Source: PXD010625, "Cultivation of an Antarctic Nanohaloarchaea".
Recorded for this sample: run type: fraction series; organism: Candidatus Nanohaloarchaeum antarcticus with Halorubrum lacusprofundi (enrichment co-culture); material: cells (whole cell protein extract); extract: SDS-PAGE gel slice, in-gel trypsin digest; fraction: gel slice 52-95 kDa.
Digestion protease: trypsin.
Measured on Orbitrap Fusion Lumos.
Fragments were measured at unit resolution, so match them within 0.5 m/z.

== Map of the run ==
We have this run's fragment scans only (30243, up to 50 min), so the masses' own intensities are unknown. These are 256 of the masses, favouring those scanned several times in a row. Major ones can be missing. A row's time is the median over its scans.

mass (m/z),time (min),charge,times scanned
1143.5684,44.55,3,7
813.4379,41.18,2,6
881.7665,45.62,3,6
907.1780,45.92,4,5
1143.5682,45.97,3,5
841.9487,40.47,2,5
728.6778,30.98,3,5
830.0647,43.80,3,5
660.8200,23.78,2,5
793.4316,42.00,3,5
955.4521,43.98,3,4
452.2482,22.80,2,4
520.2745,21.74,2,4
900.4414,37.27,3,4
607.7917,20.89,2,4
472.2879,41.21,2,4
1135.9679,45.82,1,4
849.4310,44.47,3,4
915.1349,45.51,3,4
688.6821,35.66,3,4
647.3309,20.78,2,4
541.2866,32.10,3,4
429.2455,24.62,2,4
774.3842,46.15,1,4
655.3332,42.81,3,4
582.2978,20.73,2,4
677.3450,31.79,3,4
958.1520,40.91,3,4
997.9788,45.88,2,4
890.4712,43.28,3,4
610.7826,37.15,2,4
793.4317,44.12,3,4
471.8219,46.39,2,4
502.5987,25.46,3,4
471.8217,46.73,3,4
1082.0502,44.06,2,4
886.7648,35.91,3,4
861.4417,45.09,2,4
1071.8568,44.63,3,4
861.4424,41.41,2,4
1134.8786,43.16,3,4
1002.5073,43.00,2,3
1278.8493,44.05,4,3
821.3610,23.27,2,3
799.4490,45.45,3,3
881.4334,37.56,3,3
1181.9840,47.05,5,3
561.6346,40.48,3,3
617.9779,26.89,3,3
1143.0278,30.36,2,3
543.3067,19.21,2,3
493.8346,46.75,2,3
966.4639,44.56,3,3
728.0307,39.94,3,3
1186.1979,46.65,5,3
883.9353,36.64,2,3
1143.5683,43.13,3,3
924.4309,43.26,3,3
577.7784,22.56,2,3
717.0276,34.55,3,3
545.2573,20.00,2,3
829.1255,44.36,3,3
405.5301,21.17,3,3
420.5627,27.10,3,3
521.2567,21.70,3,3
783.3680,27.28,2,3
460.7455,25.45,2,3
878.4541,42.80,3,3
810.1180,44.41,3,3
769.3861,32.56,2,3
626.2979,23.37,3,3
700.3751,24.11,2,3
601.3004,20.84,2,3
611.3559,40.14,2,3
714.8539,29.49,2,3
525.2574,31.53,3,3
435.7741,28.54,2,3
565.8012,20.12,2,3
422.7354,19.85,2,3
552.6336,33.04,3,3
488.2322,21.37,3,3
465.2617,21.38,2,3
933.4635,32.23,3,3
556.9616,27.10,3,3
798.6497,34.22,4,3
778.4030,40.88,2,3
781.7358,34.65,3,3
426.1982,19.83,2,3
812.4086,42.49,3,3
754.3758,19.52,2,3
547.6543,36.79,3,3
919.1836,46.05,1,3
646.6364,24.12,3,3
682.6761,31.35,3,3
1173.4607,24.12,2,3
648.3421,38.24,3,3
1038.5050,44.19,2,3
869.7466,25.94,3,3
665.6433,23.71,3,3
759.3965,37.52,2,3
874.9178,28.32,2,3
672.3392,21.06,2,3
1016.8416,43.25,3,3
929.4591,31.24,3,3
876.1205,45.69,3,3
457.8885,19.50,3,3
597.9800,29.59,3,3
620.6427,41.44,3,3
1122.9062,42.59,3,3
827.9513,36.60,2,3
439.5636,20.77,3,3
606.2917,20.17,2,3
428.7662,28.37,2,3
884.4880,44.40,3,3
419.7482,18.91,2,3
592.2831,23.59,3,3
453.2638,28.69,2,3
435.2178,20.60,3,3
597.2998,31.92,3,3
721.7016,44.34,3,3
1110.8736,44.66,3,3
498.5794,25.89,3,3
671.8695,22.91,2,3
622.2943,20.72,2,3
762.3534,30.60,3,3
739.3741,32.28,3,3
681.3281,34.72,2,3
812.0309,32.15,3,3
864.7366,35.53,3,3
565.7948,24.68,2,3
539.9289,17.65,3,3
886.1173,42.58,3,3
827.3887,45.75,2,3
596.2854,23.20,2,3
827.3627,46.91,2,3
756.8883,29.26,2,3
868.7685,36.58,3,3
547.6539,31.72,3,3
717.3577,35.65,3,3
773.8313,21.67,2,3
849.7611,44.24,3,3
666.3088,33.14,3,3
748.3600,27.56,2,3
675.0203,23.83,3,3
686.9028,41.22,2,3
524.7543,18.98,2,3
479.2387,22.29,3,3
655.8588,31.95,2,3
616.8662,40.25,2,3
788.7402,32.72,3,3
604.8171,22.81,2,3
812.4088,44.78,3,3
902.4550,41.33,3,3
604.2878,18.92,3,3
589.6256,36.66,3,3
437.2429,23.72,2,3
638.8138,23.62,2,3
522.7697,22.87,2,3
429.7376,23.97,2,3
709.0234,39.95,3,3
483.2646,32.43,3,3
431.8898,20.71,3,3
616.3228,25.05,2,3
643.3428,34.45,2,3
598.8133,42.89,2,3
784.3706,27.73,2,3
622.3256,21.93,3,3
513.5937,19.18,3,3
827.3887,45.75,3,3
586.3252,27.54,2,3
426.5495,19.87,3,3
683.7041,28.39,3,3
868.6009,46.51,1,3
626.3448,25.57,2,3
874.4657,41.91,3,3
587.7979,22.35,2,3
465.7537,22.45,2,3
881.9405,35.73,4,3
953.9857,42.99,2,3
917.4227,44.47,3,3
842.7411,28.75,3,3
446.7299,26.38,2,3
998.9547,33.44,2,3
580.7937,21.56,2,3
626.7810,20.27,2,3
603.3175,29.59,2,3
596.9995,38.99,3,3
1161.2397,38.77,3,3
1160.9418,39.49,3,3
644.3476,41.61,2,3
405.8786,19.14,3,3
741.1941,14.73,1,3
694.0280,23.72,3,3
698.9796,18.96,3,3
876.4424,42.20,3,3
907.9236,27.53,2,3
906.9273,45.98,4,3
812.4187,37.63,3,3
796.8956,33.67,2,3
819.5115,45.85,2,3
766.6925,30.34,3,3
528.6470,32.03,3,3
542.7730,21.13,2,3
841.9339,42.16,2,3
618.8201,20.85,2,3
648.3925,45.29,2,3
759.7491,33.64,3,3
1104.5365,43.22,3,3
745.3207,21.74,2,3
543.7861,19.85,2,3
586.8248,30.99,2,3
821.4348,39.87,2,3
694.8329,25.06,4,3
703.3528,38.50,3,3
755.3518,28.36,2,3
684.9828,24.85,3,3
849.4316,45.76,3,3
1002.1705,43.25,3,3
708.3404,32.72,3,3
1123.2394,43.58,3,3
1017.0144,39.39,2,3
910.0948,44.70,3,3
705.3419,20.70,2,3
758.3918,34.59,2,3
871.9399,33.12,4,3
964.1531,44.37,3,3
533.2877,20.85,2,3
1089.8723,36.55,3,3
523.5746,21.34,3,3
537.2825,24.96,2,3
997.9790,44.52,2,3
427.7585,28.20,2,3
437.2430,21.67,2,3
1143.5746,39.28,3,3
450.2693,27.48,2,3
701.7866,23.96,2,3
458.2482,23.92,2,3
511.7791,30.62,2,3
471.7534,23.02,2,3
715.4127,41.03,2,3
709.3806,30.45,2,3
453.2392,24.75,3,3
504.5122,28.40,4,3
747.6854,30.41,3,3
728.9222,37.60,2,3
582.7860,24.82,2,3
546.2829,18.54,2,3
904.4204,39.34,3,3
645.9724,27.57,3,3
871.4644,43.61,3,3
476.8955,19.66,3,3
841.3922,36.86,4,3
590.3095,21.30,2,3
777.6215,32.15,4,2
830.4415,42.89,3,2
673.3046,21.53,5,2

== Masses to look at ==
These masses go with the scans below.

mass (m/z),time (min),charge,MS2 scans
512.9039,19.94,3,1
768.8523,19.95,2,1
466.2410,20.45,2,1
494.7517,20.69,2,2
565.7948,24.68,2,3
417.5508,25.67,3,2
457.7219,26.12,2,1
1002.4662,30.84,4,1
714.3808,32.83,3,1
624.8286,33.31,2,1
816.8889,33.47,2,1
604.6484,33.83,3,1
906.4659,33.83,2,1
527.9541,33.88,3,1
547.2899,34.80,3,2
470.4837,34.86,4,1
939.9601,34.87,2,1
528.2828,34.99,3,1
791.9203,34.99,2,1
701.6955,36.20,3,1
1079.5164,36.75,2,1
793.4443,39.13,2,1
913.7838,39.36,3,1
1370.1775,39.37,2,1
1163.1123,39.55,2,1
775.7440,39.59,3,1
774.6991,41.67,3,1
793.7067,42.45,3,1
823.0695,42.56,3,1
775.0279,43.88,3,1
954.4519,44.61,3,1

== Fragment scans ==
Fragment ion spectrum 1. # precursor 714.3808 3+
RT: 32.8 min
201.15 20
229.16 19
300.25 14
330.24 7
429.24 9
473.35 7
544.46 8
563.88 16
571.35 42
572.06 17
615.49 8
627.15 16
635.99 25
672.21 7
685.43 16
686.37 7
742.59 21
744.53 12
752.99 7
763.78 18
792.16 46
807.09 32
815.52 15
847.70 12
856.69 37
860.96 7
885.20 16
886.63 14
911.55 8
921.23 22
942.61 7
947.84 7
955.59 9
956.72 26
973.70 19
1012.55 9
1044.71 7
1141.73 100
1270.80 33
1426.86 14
Ion assignments: y4 = 473.35, y5 = 544.46, y7 = 744.53, y8 = 815.52, y9 = 886.63, y10 = 973.70, y11 = 1044.71, y12 = 1141.73, y12++ = 571.35, y13 = 1270.80, y13++ = 635.99, y14++ = 685.43, y15 = 1426.86, y16++ = 763.78, y17++ = 792.16, y18++ = 856.69, y19++ = 921.23, y20++ = 956.72, b2 = 229.16, b3 = 300.25, b4 = 429.24, b6 = 615.49, b16++ = 742.59, y10-H2O = 955.59, y18-H2O++ = 847.70, a2 = 201.15
Possible peptides:
- DLAEEGVGVEPASAASLAGLRK as its M+1 isotope | 99%

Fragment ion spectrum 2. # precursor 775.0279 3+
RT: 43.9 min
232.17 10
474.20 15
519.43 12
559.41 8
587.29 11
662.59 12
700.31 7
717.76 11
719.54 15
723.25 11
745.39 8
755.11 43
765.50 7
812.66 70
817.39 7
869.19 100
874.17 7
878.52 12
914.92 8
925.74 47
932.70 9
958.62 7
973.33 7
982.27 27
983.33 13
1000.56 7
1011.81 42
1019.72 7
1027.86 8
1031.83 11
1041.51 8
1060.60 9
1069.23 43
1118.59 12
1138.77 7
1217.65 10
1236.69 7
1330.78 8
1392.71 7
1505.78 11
Ion assignments: y2 = 232.17, y6 = 745.39, y8++ = 519.43, y11++ = 662.59, y12++ = 719.54, y13++ = 755.11, y14++ = 812.66, y15++ = 869.19, y16++ = 925.74, y18++ = 1011.81, y19++ = 1069.23, b5 = 474.20, b6 = 587.29, b7 = 700.31, y8-H2O = 1019.72, y10-NH3 = 1236.69, a6 = 559.41
Possible peptides:
- N[+0.9840]ADGDIIDALATDYERLEDGR | 85%
- other | 15%

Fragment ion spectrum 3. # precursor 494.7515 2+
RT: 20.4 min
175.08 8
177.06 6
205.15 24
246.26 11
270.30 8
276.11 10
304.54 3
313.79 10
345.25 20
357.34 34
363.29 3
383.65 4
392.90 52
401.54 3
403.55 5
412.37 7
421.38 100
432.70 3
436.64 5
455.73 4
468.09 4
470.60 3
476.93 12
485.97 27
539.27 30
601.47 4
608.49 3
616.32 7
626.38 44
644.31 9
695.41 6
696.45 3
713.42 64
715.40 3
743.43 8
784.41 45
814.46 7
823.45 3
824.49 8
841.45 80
Ion assignments: y1 = 175.08, y2 = 246.26, y3 = 345.25, y4 = 539.27, y4++ = 270.30, y5 = 626.38, y6 = 713.42, y6++ = 357.34, y7 = 784.41, y7++ = 392.90, y8 = 841.45, y8++ = 421.38, b2 = 205.15, b3 = 276.11, b4 = 363.29, b6 = 644.31, b7 = 743.43, b8 = 814.46, y5-H2O = 608.49, y6-H2O = 695.41, y8-H2O = 823.45, y8-NH3 = 824.49, a2 = 177.06, a6 = 616.32, a7 = 715.40, y5++ or b6-H2O++ = 313.79, precursor-H2O++ = 485.97
Possible peptides:
- FGASSH[+57.0215]VAR | 90%

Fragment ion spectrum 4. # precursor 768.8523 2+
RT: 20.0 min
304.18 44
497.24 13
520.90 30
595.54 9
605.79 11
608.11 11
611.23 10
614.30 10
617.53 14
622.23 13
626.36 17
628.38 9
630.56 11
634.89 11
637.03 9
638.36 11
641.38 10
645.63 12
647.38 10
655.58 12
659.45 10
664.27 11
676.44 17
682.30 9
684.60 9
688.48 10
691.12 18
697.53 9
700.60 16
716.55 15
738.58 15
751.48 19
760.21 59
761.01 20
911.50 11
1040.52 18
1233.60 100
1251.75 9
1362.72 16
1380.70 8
Ion assignments: y2 = 304.18, y8 = 911.50, y9 = 1040.52, y9++ = 520.90, y11++ = 634.89, y12++ = 700.60, b4 = 497.24, b5 = 626.36, b11 = 1233.60, b11++ = 617.53, b12 = 1362.72, y5-H2O = 628.38, precursor-H2O++ = 760.21
Possible peptides:
- HMLDEGHAARDER | 99%

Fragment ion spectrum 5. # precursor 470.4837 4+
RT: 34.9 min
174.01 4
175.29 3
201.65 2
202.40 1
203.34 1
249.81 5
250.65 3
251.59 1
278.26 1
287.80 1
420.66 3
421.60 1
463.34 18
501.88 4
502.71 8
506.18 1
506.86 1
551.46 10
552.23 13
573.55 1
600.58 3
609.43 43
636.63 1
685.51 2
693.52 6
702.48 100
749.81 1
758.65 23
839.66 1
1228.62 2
Ion assignments: y1 = 175.29, y5 = 702.48, y6++ = 420.66, y7++ = 501.88, y8++ = 551.46, y11++ = 758.65
Possible peptides:
- AEYLWDVYHELRER | 99%

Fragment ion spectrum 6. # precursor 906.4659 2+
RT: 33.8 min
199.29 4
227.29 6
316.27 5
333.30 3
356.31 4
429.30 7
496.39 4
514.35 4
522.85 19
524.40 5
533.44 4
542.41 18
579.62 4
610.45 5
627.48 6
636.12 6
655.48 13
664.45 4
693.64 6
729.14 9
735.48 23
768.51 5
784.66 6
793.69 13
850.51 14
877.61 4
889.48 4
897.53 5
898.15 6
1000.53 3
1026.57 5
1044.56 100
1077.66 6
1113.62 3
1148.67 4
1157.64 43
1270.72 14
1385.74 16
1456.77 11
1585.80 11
Ion assignments: y3 = 333.30, y5 = 533.44, y6 = 664.45, y7 = 735.48, y8 = 850.51, y10 = 1044.56, y10++ = 522.85, y11 = 1157.64, y11++ = 579.62, y12 = 1270.72, y12++ = 636.12, y13 = 1385.74, y13++ = 693.64, y14 = 1456.77, y14++ = 729.14, y15 = 1585.80, y15++ = 793.69, b2 = 227.29, b3 = 356.31, b5 = 542.41, b6 = 655.48, b7 = 768.51, b10 = 1077.66, b11 = 1148.67, y3-NH3 = 316.27, y9-H2O = 889.48, y10-H2O = 1026.57, b5-H2O = 524.40, a2 = 199.29, a5 = 514.35, a6 = 627.48, a8 = 877.61, precursor-H2O++ = 897.53
Possible peptides:
- LLEADLLHGDAMTVTGR | 99%

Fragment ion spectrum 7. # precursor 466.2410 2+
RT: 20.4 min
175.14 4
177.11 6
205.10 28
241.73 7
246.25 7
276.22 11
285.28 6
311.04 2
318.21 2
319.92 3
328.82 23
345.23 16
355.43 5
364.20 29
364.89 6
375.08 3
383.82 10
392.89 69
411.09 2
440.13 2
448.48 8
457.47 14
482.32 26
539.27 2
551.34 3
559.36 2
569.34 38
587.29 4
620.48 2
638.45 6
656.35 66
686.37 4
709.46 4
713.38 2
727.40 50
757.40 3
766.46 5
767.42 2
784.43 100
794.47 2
Compared with scan 3, this peptide measures about 57.02 Da lighter. The peaks in common include scan 3's b2, b3, y1, y2 and y3. Moved by the same mass, divided by the ion's charge: that scan's b6 to 587.29, b7 to 686.37, b8 to 757.40, y4 to 482.32, y4++ to 241.73.
Ion assignments: y1 = 175.14, y2 = 246.25, y3 = 345.23, y4 = 482.32, y4++ = 241.73, y5 = 569.34, y6 = 656.35, y6++ = 328.82, y7 = 727.40, y7++ = 364.20, y8 = 784.43, y8++ = 392.89, b2 = 205.10, b3 = 276.22, b6 = 587.29, b7 = 686.37, b8 = 757.40, y5-H2O = 551.34, y6-H2O = 638.45, y7-H2O = 709.46, y8-H2O = 766.46, y8-H2O++ = 383.82, a2 = 177.11, a6 = 559.36, precursor-H2O++ = 457.47
Possible peptides:
- FGASSHVAR | 99%

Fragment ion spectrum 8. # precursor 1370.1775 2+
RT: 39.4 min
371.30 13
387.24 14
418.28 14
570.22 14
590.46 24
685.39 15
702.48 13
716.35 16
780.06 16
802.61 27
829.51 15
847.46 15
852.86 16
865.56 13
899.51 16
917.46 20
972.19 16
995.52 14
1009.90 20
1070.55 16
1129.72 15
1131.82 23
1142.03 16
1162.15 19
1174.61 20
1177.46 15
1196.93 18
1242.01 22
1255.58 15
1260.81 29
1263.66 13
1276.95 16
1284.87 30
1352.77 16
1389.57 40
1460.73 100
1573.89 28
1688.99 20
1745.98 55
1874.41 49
Ion assignments: y4 = 418.28, y6 = 590.46, y8 = 802.61, y11 = 1131.82, y12 = 1260.81, y13 = 1389.57, y14 = 1460.73, y15 = 1573.89, y16 = 1688.99, y17 = 1745.98, b4 = 371.30, b7 = 702.48, b8 = 865.56, y9-H2O = 899.51, b7-NH3 = 685.39, b8-H2O = 847.46
Possible peptides:
- ITGVETTYEGDIAEEDVDLVTASALK | 99%

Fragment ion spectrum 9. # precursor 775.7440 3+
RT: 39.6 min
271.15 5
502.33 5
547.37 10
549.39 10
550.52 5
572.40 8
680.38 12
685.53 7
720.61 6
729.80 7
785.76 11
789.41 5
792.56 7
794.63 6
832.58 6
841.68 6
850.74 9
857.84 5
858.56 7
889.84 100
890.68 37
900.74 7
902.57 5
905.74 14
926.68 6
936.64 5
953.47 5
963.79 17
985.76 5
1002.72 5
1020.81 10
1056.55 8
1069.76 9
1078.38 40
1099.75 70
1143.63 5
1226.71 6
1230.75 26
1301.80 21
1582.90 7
Ion assignments: y5 = 572.40, y6 = 685.53, y7 = 832.58, y9 = 1002.72, y10 = 1099.75, y11 = 1230.75, y12 = 1301.80, y15 = 1582.90, y16++ = 841.68, y18++ = 963.79, y19++ = 1020.81, y20++ = 1078.38, b5 = 547.37, b12 = 1226.71, y17++ or y8 = 889.84
Possible peptides:
- AVDNFPVSGHAMPIGFIQAVVR | 99%

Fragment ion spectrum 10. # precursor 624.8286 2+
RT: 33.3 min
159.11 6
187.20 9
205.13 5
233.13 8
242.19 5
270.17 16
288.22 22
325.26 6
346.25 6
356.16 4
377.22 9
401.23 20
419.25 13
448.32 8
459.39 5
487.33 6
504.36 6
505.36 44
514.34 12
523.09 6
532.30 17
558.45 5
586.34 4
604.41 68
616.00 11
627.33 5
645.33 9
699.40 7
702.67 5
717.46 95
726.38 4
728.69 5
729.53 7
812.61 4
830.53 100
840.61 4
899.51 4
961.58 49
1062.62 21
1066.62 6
Ion assignments: y3 = 377.22, y4 = 448.32, y5 = 505.36, y6 = 604.41, y7 = 717.46, y8 = 830.53, y9 = 961.58, y10 = 1062.62, b2 = 187.20, b3 = 288.22, b4 = 419.25, b5 = 532.30, b6 = 645.33, y5-H2O = 487.33, y6-H2O = 586.34, y7-H2O = 699.40, y8-H2O = 812.61, y11-H2O++ = 558.45, b3-H2O = 270.17, b4-H2O = 401.23, b5-H2O = 514.34, b6-H2O = 627.33, b7-H2O = 726.38, a2 = 159.11, a5 = 504.36, precursor-H2O++ = 616.00
Possible peptides:
- DATMLIVGATEK | 99%

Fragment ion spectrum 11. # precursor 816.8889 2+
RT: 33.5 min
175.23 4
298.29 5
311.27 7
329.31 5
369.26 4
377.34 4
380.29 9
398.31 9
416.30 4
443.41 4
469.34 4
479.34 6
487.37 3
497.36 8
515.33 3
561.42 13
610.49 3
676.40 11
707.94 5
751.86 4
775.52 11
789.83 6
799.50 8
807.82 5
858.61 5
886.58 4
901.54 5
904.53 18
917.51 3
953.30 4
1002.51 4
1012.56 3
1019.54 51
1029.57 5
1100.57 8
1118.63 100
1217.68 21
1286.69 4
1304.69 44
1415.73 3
Ion assignments: y1 = 175.23, y3 = 377.34, y5 = 561.42, y6 = 676.40, y7 = 775.52, y8 = 904.53, y9 = 1019.54, y10 = 1118.63, y11 = 1217.68, y12 = 1304.69, b3 = 329.31, b4 = 416.30, b5 = 515.33, b8 = 858.61, y8-H2O = 886.58, y9-NH3 = 1002.51, y10-H2O = 1100.57, y12-H2O = 1286.69, y13-NH3 = 1415.73, y13-H2O++ = 707.94, b3-H2O = 311.27, b4-H2O = 398.31, b5-H2O = 497.36, a5 = 487.37
Possible peptides:
- EAQSVVDEVDALSDR | 99%

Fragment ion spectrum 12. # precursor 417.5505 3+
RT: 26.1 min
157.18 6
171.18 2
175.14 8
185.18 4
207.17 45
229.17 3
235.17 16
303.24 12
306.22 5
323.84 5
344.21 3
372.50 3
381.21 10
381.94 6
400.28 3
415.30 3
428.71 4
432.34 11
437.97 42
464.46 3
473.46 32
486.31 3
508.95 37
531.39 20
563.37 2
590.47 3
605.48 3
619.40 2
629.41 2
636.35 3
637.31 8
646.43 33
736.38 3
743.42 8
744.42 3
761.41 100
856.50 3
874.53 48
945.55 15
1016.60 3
Ion assignments: y1 = 175.14, y2 = 303.24, y3 = 432.34, y4 = 531.39, y5 = 646.43, y5++ = 323.84, y6 = 761.41, y6++ = 381.21, y7 = 874.53, y7++ = 437.97, y8 = 945.55, y8++ = 473.46, y9 = 1016.60, y9++ = 508.95, y10++ = 590.47, b2 = 235.17, b3 = 306.22, b6 = 605.48, y1-H2O = 157.18, y3-NH3 = 415.30, y5-NH3 = 629.41, y6-H2O = 743.42, y7-H2O = 856.50, y8-H2O++ = 464.46, a2 = 207.17
Possible peptides:
- AYAALDDVEKR | 99%

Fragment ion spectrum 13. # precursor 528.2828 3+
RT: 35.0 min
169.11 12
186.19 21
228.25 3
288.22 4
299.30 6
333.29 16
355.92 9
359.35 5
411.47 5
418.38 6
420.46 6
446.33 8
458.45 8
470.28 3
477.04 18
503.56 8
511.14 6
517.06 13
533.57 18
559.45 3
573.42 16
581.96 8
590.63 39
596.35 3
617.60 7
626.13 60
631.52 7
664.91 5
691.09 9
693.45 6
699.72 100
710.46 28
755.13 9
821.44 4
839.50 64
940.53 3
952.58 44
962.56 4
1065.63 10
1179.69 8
Ion assignments: y3 = 359.35, y4 = 458.45, y5 = 573.42, y6 = 710.46, y7 = 839.50, y7++ = 420.46, y8 = 952.58, y8++ = 477.04, y9 = 1065.63, y9++ = 533.57, y10 = 1179.69, y10++ = 590.63, y11++ = 626.13, y12++ = 699.72, b2 = 186.19, b3 = 333.29, b6 = 631.52, y2-H2O = 228.25, y6-NH3 = 693.45, y7-H2O = 821.44, y7-H2O++ = 411.47, b2-NH3 = 169.11, y6++ or y9+++ = 355.92
Possible peptides:
- GQFANLIEHDVLAR | 99%

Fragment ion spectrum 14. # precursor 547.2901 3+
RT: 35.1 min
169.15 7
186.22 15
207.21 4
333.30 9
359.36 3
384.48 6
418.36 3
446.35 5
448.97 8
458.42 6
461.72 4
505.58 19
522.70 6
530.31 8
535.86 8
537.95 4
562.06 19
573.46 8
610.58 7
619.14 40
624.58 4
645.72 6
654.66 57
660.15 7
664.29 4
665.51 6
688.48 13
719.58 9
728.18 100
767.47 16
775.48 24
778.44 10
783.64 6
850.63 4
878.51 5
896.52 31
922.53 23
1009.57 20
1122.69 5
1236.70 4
Relative to scan 13, the neutral mass is about 57.02 Da heavier. The peaks in common include scan 13's b2, b3, y3, y4 and y5. Shifted by that mass, divided by the ion's charge: scan 13's y6 to 767.47, y7 to 896.52, y7++ to 448.97, y8 to 1009.57, y8++ to 505.58.
Ion assignments: y3 = 359.36, y4 = 458.42, y5 = 573.46, y6 = 767.47, y6++ = 384.48, y7 = 896.52, y7++ = 448.97, y8 = 1009.57, y8++ = 505.58, y9 = 1122.69, y9++ = 562.06, y10 = 1236.70, y10++ = 619.14, y11++ = 654.66, y12++ = 728.18, b2 = 186.22, b3 = 333.30, y7-H2O = 878.51, b2-NH3 = 169.15
Possible peptides:
- GQFANLIEH[+57.0215]DVLAR | 70%
- other | 30%

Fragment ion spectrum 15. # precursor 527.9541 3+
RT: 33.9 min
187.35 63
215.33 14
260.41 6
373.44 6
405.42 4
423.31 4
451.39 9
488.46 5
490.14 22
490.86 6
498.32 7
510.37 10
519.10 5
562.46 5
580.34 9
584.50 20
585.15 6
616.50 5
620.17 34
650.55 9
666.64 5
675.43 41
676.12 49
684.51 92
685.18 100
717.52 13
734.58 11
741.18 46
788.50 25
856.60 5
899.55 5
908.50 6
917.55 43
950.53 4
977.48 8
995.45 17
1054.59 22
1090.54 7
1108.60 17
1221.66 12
Ion assignments: y2 = 260.41, y3 = 373.44, y3++ = 187.35, y4 = 488.46, y5 = 616.50, y6 = 717.52, y7 = 788.50, y8 = 917.55, y9 = 1054.59, y10++ = 584.50, y11++ = 620.17, y12++ = 684.51, y13++ = 741.18, b2 = 215.33, y8-H2O = 899.55, y11-NH3 = 1221.66, y12-H2O++ = 675.43, b5-H2O = 510.37
Possible peptides:
- TLEALHEATQDLLK | 99%

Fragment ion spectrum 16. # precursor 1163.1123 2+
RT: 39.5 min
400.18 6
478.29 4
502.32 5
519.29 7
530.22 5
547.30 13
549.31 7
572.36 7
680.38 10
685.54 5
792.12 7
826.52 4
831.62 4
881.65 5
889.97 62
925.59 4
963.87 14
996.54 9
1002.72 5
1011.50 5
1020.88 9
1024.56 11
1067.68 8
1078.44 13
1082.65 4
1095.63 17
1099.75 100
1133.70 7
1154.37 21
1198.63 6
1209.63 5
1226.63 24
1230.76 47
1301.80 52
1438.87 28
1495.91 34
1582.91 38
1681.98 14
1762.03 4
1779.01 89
Same neutral mass as scan 9, at another charge and at about the same time. The peaks in common include scan 9's y6, y9, y10, y11, y12, y15, y18++ and y19++.
Ion assignments: y5 = 572.36, y6 = 685.54, y9 = 1002.72, y10 = 1099.75, y11 = 1230.76, y12 = 1301.80, y13 = 1438.87, y14 = 1495.91, y15 = 1582.91, y15++ = 792.12, y16 = 1681.98, y17 = 1779.01, y17++ = 889.97, y18++ = 963.87, y19++ = 1020.88, b4 = 400.18, b5 = 547.30, b10 = 1024.56, b11 = 1095.63, b12 = 1226.63, y10-NH3 = 1082.65, y17-NH3 = 1762.03, y19-H2O++ = 1011.50, b5-NH3 = 530.22, b12-NH3 = 1209.63, a5 = 519.29, a10 = 996.54, a12 = 1198.63, y20++ or b11-NH3 = 1078.44, precursor-H2O++ = 1154.37
Possible peptides:
- AVDNFPVSGHAMPIGFIQAVVR | 99%

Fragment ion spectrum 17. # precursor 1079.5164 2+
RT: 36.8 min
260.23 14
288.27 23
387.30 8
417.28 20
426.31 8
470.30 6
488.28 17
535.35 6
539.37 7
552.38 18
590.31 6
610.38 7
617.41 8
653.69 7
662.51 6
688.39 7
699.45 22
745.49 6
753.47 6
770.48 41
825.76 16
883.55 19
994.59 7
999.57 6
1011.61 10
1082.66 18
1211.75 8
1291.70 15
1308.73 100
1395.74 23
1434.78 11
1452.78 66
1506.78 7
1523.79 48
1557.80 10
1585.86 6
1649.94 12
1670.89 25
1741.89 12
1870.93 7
Ion assignments: y4 = 552.38, y5 = 699.45, y6 = 770.48, y7 = 883.55, y8 = 1011.61, y9 = 1082.66, y10 = 1211.75, y11 = 1308.73, y12 = 1395.74, y13 = 1452.78, y14 = 1523.79, y15 = 1670.89, y16 = 1741.89, y17 = 1870.93, b2 = 288.27, b3 = 417.28, b4 = 488.28, y4-NH3 = 535.35, y8-NH3 = 994.59, y11-NH3 = 1291.70, y13-H2O = 1434.78, y14-NH3 = 1506.78, b4-H2O = 470.30, b5-H2O = 617.41, b6-H2O = 688.39, b7-H2O = 745.49, a2 = 260.23
Possible peptides:
- TWEAFAGSPEAQIAFNQYK | 99%

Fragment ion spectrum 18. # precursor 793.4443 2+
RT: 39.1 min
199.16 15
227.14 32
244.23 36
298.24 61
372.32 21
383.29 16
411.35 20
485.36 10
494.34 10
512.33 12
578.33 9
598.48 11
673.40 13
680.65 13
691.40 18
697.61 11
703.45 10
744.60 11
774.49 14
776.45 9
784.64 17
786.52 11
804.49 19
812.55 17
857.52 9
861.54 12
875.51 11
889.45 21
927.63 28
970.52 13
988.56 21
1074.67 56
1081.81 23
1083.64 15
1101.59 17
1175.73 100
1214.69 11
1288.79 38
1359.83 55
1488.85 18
Ion assignments: y2 = 244.23, y3 = 372.32, y4 = 485.36, y5 = 598.48, y6 = 697.61, y7 = 812.55, y8 = 927.63, y9 = 1074.67, y10 = 1175.73, y11 = 1288.79, y12 = 1359.83, y12++ = 680.65, y13 = 1488.85, b2 = 227.14, b3 = 298.24, b4 = 411.35, b5 = 512.33, b7 = 774.49, b8 = 889.45, b9 = 988.56, b10 = 1101.59, b11 = 1214.69, b5-H2O = 494.34, b9-H2O = 970.52, b10-H2O = 1083.64, a2 = 199.16, a4 = 383.29, precursor-H2O++ = 784.64
Possible peptides:
- PEALTFDDVLLKPK | 99%

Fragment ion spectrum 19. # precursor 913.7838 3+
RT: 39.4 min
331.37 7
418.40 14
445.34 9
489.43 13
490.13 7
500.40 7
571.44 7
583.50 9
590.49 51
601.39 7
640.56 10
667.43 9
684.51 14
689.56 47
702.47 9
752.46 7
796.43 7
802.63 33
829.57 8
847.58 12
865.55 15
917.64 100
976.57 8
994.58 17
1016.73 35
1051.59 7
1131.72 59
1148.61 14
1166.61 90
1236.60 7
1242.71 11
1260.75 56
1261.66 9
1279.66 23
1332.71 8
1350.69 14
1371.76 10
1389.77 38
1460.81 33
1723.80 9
Same neutral mass as scan 8, at another charge and at about the same time. Recurring here: that scan's b8, y4, y6, y8, y11, y12, y13 and y14.
Ion assignments: y3 = 331.37, y4 = 418.40, y5 = 489.43, y6 = 590.49, y7 = 689.56, y8 = 802.63, y9 = 917.64, y10 = 1016.73, y11 = 1131.72, y12 = 1260.75, y13 = 1389.77, y14 = 1460.81, b5 = 500.40, b6 = 601.39, b7 = 702.47, b8 = 865.55, b9 = 994.58, b10 = 1051.59, b11 = 1166.61, b12 = 1279.66, b12++ = 640.56, b13 = 1350.69, b16 = 1723.80, y12-H2O = 1242.71, y13-H2O = 1371.76, b6-H2O = 583.50, b7-H2O = 684.51, b8-H2O = 847.58, b9-H2O = 976.57, b11-H2O = 1148.61, b13-H2O = 1332.71
Possible peptides:
- ITGVETTYEGDIAEEDVDLVTASALK | 99%

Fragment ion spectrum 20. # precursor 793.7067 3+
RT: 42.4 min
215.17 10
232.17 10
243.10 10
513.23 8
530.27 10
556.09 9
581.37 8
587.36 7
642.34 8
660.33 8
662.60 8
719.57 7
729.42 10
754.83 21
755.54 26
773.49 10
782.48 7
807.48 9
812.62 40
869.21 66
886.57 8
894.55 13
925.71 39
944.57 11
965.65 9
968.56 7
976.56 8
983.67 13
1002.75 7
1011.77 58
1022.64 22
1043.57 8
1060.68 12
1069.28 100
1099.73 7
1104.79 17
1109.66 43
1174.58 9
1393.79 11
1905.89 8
Compared with scan 2, this peptide measures about 56.04 Da heavier. The peaks in common include scan 2's y2, y12++, y13++, y14++, y15++, y16++, y18++ and y19++. Moved by the same mass: scan 2's b5 to 530.27.
Ion assignments: y2 = 232.17, y12++ = 719.57, y13++ = 754.83, y14++ = 812.62, y15++ = 869.21, y16++ = 925.71, y18++ = 1011.77, y19++ = 1069.28, y20++ = 1104.79, b2 = 243.10, b5 = 530.27, y18-H2O++ = 1002.75, b5-NH3 = 513.23, a2 or y2-NH3 = 215.17, y11++ or b13-H2O++ = 662.60
Possible peptides:
- [+57.0215]-NADGDIIDALATDYERLEDGR | 75%
- other | 25%

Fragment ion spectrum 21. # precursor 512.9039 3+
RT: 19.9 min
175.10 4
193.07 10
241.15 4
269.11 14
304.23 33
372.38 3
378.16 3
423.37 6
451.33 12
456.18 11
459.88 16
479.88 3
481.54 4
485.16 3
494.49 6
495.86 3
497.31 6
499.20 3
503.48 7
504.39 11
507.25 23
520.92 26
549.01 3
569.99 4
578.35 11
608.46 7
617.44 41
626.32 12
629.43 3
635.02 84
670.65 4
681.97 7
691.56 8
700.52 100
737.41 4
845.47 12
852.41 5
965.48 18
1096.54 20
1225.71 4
The same neutral mass as scan 4, at another charge and at about the same time. The peaks in common include that scan's b4, b5, b11++, y2, y9++, y11++ and y12++.
Ion assignments: y1 = 175.10, y2 = 304.23, y8++ = 456.18, y9++ = 520.92, y10++ = 578.35, y11++ = 635.02, y12++ = 700.52, b2 = 269.11, b4 = 497.31, b5 = 626.32, b11++ = 617.44, b12++ = 681.97, y5-NH3 = 629.43, y12-H2O++ = 691.56, a2 = 241.15, precursor-H2O+++ = 507.25
Possible peptides:
- HMLDEGHAARDER | 99%

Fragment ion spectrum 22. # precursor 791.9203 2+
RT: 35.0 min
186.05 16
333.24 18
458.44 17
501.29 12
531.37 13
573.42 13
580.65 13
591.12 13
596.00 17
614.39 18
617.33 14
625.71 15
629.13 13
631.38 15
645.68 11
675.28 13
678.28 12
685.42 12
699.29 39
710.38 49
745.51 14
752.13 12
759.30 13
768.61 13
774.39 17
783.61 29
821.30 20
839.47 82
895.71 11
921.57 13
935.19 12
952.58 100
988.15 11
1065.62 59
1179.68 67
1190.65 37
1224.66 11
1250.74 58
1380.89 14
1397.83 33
The same neutral mass as scan 13, in a different charge state and at about the same time. Shared peaks include that scan's y4, y5, y6, y7, y8, y9, y10 and y12++.
Ion assignments: y4 = 458.44, y5 = 573.42, y6 = 710.38, y7 = 839.47, y8 = 952.58, y9 = 1065.62, y10 = 1179.68, y11 = 1250.74, y12 = 1397.83, y12++ = 699.29, b2 = 186.05, b3 = 333.24, b6 = 631.38, b11 = 1224.66, b5-NH3 = 501.29, b6-NH3 = 614.39
Possible peptides:
- GQFANLIEHDVLAR | 99%

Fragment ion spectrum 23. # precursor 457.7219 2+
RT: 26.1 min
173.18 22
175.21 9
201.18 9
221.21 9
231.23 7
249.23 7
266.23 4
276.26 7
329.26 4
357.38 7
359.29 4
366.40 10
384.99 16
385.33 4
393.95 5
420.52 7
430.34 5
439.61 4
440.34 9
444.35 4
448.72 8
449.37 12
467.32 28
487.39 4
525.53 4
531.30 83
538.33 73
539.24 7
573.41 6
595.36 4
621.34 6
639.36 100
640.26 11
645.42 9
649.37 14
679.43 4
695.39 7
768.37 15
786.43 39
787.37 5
Ion assignments: y1 = 175.21, y3 = 467.32, y4 = 538.33, y5 = 639.36, y6 = 786.43, y6++ = 393.95, b3 = 276.26, y5-H2O = 621.34, y6-H2O = 768.37, y6-H2O++ = 384.99, b4-H2O = 359.29, b5-H2O = 430.34, precursor-H2O++ = 448.72, y4 isotope = 539.24, y5 isotope = 640.26, y6 isotope = 787.37
Possible peptides:
- GAFTAYER | 98%

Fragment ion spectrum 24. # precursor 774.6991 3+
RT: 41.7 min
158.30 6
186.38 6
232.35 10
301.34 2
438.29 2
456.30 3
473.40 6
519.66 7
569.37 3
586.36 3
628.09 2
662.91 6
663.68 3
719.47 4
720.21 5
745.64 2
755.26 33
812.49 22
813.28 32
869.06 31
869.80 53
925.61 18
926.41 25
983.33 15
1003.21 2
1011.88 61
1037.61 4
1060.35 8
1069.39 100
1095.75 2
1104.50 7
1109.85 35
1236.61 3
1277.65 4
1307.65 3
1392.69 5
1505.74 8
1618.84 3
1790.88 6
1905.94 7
Compared with scan 2, this peptide measures about 0.99 Da lighter. Shared peaks include scan 2's y11++, y12++, y13++, y14++, y15++, y16++, y18++ and y19++.
Ion assignments: y2 = 232.35, y6 = 745.64, y8 = 1037.61, y8++ = 519.66, y11++ = 662.91, y12++ = 719.47, y13++ = 755.26, y14++ = 812.49, y15++ = 869.06, y16++ = 925.61, y17++ = 983.33, y18++ = 1011.88, y19++ = 1069.39, y20++ = 1104.50, b2 = 186.38, b3 = 301.34, b5 = 473.40, b6 = 586.36, y19-H2O++ = 1060.35, b5-NH3 = 456.30, b6-NH3 = 569.37
Possible peptides:
- NADGDIIDALATDYERLEDGR | 99%

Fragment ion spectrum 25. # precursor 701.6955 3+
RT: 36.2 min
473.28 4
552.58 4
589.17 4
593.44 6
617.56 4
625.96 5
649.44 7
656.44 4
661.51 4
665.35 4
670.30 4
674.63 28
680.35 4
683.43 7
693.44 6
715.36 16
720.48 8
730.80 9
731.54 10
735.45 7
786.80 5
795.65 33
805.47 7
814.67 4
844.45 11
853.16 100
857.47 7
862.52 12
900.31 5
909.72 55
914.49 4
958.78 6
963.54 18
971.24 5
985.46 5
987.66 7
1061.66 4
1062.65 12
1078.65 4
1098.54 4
Ion assignments: nothing assigned
Possible peptides: none found

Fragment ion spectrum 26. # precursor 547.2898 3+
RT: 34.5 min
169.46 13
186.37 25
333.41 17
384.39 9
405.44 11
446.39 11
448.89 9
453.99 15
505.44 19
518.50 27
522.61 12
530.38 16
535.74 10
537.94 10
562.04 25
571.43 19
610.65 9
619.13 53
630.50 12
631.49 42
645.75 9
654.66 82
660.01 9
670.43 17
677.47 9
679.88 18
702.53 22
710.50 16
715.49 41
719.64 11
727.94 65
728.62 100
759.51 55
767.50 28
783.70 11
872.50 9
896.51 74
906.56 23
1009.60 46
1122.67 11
Ion assignments: y5 = 630.50, y6 = 767.50, y6++ = 384.39, y7 = 896.51, y7++ = 448.89, y8 = 1009.60, y8++ = 505.44, y9 = 1122.67, y9++ = 562.04, y10++ = 619.13, y11++ = 654.66, y12++ = 727.94, b2 = 186.37, b3 = 333.41, b5 = 518.50, b6 = 631.49, y11-H2O++ = 645.75
Possible peptides:
- GQFANLIEHD[+57.0215]VLAR | 45%
- GQFANLIEH[+57.0215]DVLAR | 25%
- other | 30%

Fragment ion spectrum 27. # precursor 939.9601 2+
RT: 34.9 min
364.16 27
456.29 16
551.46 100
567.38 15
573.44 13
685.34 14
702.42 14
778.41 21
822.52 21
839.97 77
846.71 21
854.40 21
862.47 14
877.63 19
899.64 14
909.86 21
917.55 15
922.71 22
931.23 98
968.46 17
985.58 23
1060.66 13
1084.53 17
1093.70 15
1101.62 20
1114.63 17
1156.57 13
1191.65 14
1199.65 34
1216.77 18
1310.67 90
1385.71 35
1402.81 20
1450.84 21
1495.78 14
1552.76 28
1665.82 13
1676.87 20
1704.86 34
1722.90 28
Ion assignments: y4 = 573.44, y5 = 702.42, y8 = 1101.62, y8++ = 551.46, y9 = 1216.77, y10 = 1402.81, y12++ = 839.97, b3 = 364.16, b6 = 778.41, b7 = 877.63, b13 = 1704.86, y5-NH3 = 685.34, y6-NH3 = 822.52, y7-NH3 = 985.58, y8-NH3 = 1084.53, y9-NH3 = 1199.65, y10-NH3 = 1385.71, a13 = 1676.87, precursor-H2O++ = 931.23
Possible peptides:
- AEYLWDVYHELRER | 99%

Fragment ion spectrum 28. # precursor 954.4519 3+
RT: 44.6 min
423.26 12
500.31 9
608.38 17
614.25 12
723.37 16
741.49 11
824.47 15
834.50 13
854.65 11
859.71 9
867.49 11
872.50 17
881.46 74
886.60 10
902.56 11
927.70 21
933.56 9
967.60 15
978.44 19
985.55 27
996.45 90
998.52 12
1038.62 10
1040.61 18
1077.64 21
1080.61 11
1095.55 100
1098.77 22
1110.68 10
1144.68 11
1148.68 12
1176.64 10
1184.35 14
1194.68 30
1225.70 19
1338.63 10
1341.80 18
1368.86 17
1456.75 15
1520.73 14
Ion assignments: y5 = 608.38, y6 = 723.37, y7 = 824.47, y8 = 881.46, y9 = 996.45, y10 = 1095.55, y11 = 1194.68, y12 = 1341.80, y13 = 1456.75, b6 = 614.25, b8 = 872.50, b9 = 985.55, b10 = 1098.77, b14 = 1520.73, b15++ = 834.50, b17++ = 933.56, y9-H2O = 978.44, y10-H2O = 1077.64, y11-H2O = 1176.64, b9-H2O = 967.60, b10-H2O = 1080.61, b12-NH3 = 1225.70
Possible peptides:
- VTADNIEELISGYDFVVDGTDNFATR | 99%

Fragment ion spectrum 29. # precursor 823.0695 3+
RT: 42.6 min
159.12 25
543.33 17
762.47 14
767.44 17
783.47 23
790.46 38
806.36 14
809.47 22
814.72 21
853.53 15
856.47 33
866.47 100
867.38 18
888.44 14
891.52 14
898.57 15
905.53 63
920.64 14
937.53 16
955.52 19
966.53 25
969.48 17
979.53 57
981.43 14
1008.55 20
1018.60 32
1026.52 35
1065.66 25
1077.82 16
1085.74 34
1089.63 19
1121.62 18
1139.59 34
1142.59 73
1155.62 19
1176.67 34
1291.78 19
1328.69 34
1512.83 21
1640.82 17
Ion assignments: y7 = 809.47, y8 = 866.47, y9 = 979.53, y10 = 1142.59, y11 = 1328.69, y13 = 1512.83, y14++ = 806.36, b6 = 543.33, b9 = 856.47, b10 = 955.52, b11 = 1026.52, b12 = 1139.59, y16-H2O++ = 905.53, b10-H2O = 937.53, b11-H2O = 1008.55, b12-H2O = 1121.62, b16-H2O = 1640.82, imm. W = 159.12, y8 isotope = 867.38
Possible peptides:
- AVADADPDTVALWYLGC[+57.0215]NGFAIK | 90%

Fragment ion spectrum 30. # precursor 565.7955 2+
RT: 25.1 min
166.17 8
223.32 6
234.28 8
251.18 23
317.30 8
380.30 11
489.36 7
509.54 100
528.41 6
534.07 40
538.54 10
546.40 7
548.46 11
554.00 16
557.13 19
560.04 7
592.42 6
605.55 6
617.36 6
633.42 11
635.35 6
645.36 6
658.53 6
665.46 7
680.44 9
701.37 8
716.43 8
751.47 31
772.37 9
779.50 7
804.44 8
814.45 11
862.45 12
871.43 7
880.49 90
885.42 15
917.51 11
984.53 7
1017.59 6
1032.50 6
Ion assignments: y3 = 317.30, y6 = 680.44, y7 = 751.47, y8 = 880.49, y9 = 1017.59, y9++ = 509.54, b2 = 251.18, b3 = 380.30, b7 = 814.45, b8 = 885.42, b9 = 984.53, y8-H2O = 862.45, a2 = 223.32, precursor-H2O++ = 557.13
Possible peptides:
- IHEATFDAVK | 99%

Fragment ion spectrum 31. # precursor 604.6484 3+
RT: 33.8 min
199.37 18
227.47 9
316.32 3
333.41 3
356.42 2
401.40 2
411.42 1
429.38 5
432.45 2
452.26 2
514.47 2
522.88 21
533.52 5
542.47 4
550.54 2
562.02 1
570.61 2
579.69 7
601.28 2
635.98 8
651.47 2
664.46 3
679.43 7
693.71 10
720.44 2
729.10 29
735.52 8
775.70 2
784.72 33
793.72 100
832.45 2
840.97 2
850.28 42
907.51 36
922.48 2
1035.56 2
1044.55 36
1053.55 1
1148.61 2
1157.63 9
The same neutral mass as scan 6, at another charge and at about the same time. The peaks in common include scan 6's y10, y10++, y11, y11++, y12++, y13++, y14++ and y15++.
Ion assignments: y3 = 333.41, y4 = 432.45, y5 = 533.52, y6 = 664.46, y7 = 735.52, y9 = 907.51, y10 = 1044.55, y10++ = 522.88, y11 = 1157.63, y11++ = 579.69, y12++ = 635.98, y13++ = 693.71, y14++ = 729.10, y15++ = 793.72, y16++ = 850.28, b2 = 227.47, b5 = 542.47, y3-NH3 = 316.32, y15-H2O++ = 784.72, y16-H2O++ = 840.97, a2 = 199.37
Possible peptides:
- LLEADLLHGDAMTVTGR | 99%

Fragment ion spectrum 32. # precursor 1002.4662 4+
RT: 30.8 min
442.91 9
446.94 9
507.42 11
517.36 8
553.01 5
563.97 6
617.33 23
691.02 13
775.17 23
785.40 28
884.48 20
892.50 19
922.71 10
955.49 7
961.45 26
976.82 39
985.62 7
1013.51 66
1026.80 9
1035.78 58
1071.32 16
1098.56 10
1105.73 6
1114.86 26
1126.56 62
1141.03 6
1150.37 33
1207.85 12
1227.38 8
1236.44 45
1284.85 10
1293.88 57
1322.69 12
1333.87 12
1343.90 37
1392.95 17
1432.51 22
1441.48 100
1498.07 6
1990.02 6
Ion assignments: y4 = 517.36, y7 = 892.50, y7++ = 446.94, y9++ = 553.01, y13++ = 775.17, y16++ = 922.71, y18++ = 1035.78, y18+++ = 691.02, y19++ = 1071.32, y20++ = 1114.86, y21++ = 1150.37, y23++ = 1236.44, y24++ = 1293.88, y26++ = 1392.95, y27++ = 1441.48, y27+++ = 961.45, y28++ = 1498.07, b5 = 617.33, b7 = 785.40, b8 = 884.48, b8++ = 442.91, b9 = 1013.51, b9++ = 507.42, b10 = 1126.56, b10++ = 563.97, b12 = 1322.69, y18-H2O++ = 1026.80, y20-H2O++ = 1105.73, y21-H2O++ = 1141.03, y23-H2O++ = 1227.38, y24-H2O++ = 1284.85, y27-H2O++ = 1432.51, a9 = 985.62, a10 or y31+++ = 1098.56, y22++ or y34+++ = 1207.85
Possible peptides:
- DRDDDPAVELPVVDGDASAPETGHPPLHPDYPDRGER | 99%

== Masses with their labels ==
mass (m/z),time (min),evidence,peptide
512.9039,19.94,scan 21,HMLDEGHAARDER
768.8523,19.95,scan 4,HMLDEGHAARDER
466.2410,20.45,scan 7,FGASSHVAR
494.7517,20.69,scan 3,FGASSH[+57.0215]VAR
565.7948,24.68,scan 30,IHEATFDAVK
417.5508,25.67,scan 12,AYAALDDVEKR
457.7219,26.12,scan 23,GAFTAYER
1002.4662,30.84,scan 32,DRDDDPAVELPVVDGDASAPETGHPPLHPDYPDRGER
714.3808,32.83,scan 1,DLAEEGVGVEPASAASLAGLRK as its M+1 isotope
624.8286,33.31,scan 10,DATMLIVGATEK
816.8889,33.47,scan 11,EAQSVVDEVDALSDR
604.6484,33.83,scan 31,LLEADLLHGDAMTVTGR
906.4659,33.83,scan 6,LLEADLLHGDAMTVTGR
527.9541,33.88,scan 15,TLEALHEATQDLLK
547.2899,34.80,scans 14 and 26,GQFANLIEH[+57.0215]DVLAR (uncertain)
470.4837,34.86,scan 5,AEYLWDVYHELRER
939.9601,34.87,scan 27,AEYLWDVYHELRER
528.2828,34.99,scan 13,GQFANLIEHDVLAR
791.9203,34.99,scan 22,GQFANLIEHDVLAR
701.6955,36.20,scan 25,not assigned
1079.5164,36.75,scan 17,TWEAFAGSPEAQIAFNQYK
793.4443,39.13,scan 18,PEALTFDDVLLKPK
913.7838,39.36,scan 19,ITGVETTYEGDIAEEDVDLVTASALK
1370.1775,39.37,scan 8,ITGVETTYEGDIAEEDVDLVTASALK
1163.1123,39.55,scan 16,AVDNFPVSGHAMPIGFIQAVVR
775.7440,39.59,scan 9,AVDNFPVSGHAMPIGFIQAVVR
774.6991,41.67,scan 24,NADGDIIDALATDYERLEDGR
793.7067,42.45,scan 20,[+57.0215]-NADGDIIDALATDYERLEDGR (uncertain)
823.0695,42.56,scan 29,AVADADPDTVALWYLGC[+57.0215]NGFAIK
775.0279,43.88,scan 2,N[+0.9840]ADGDIIDALATDYERLEDGR
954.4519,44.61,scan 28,VTADNIEELISGYDFVVDGTDNFATR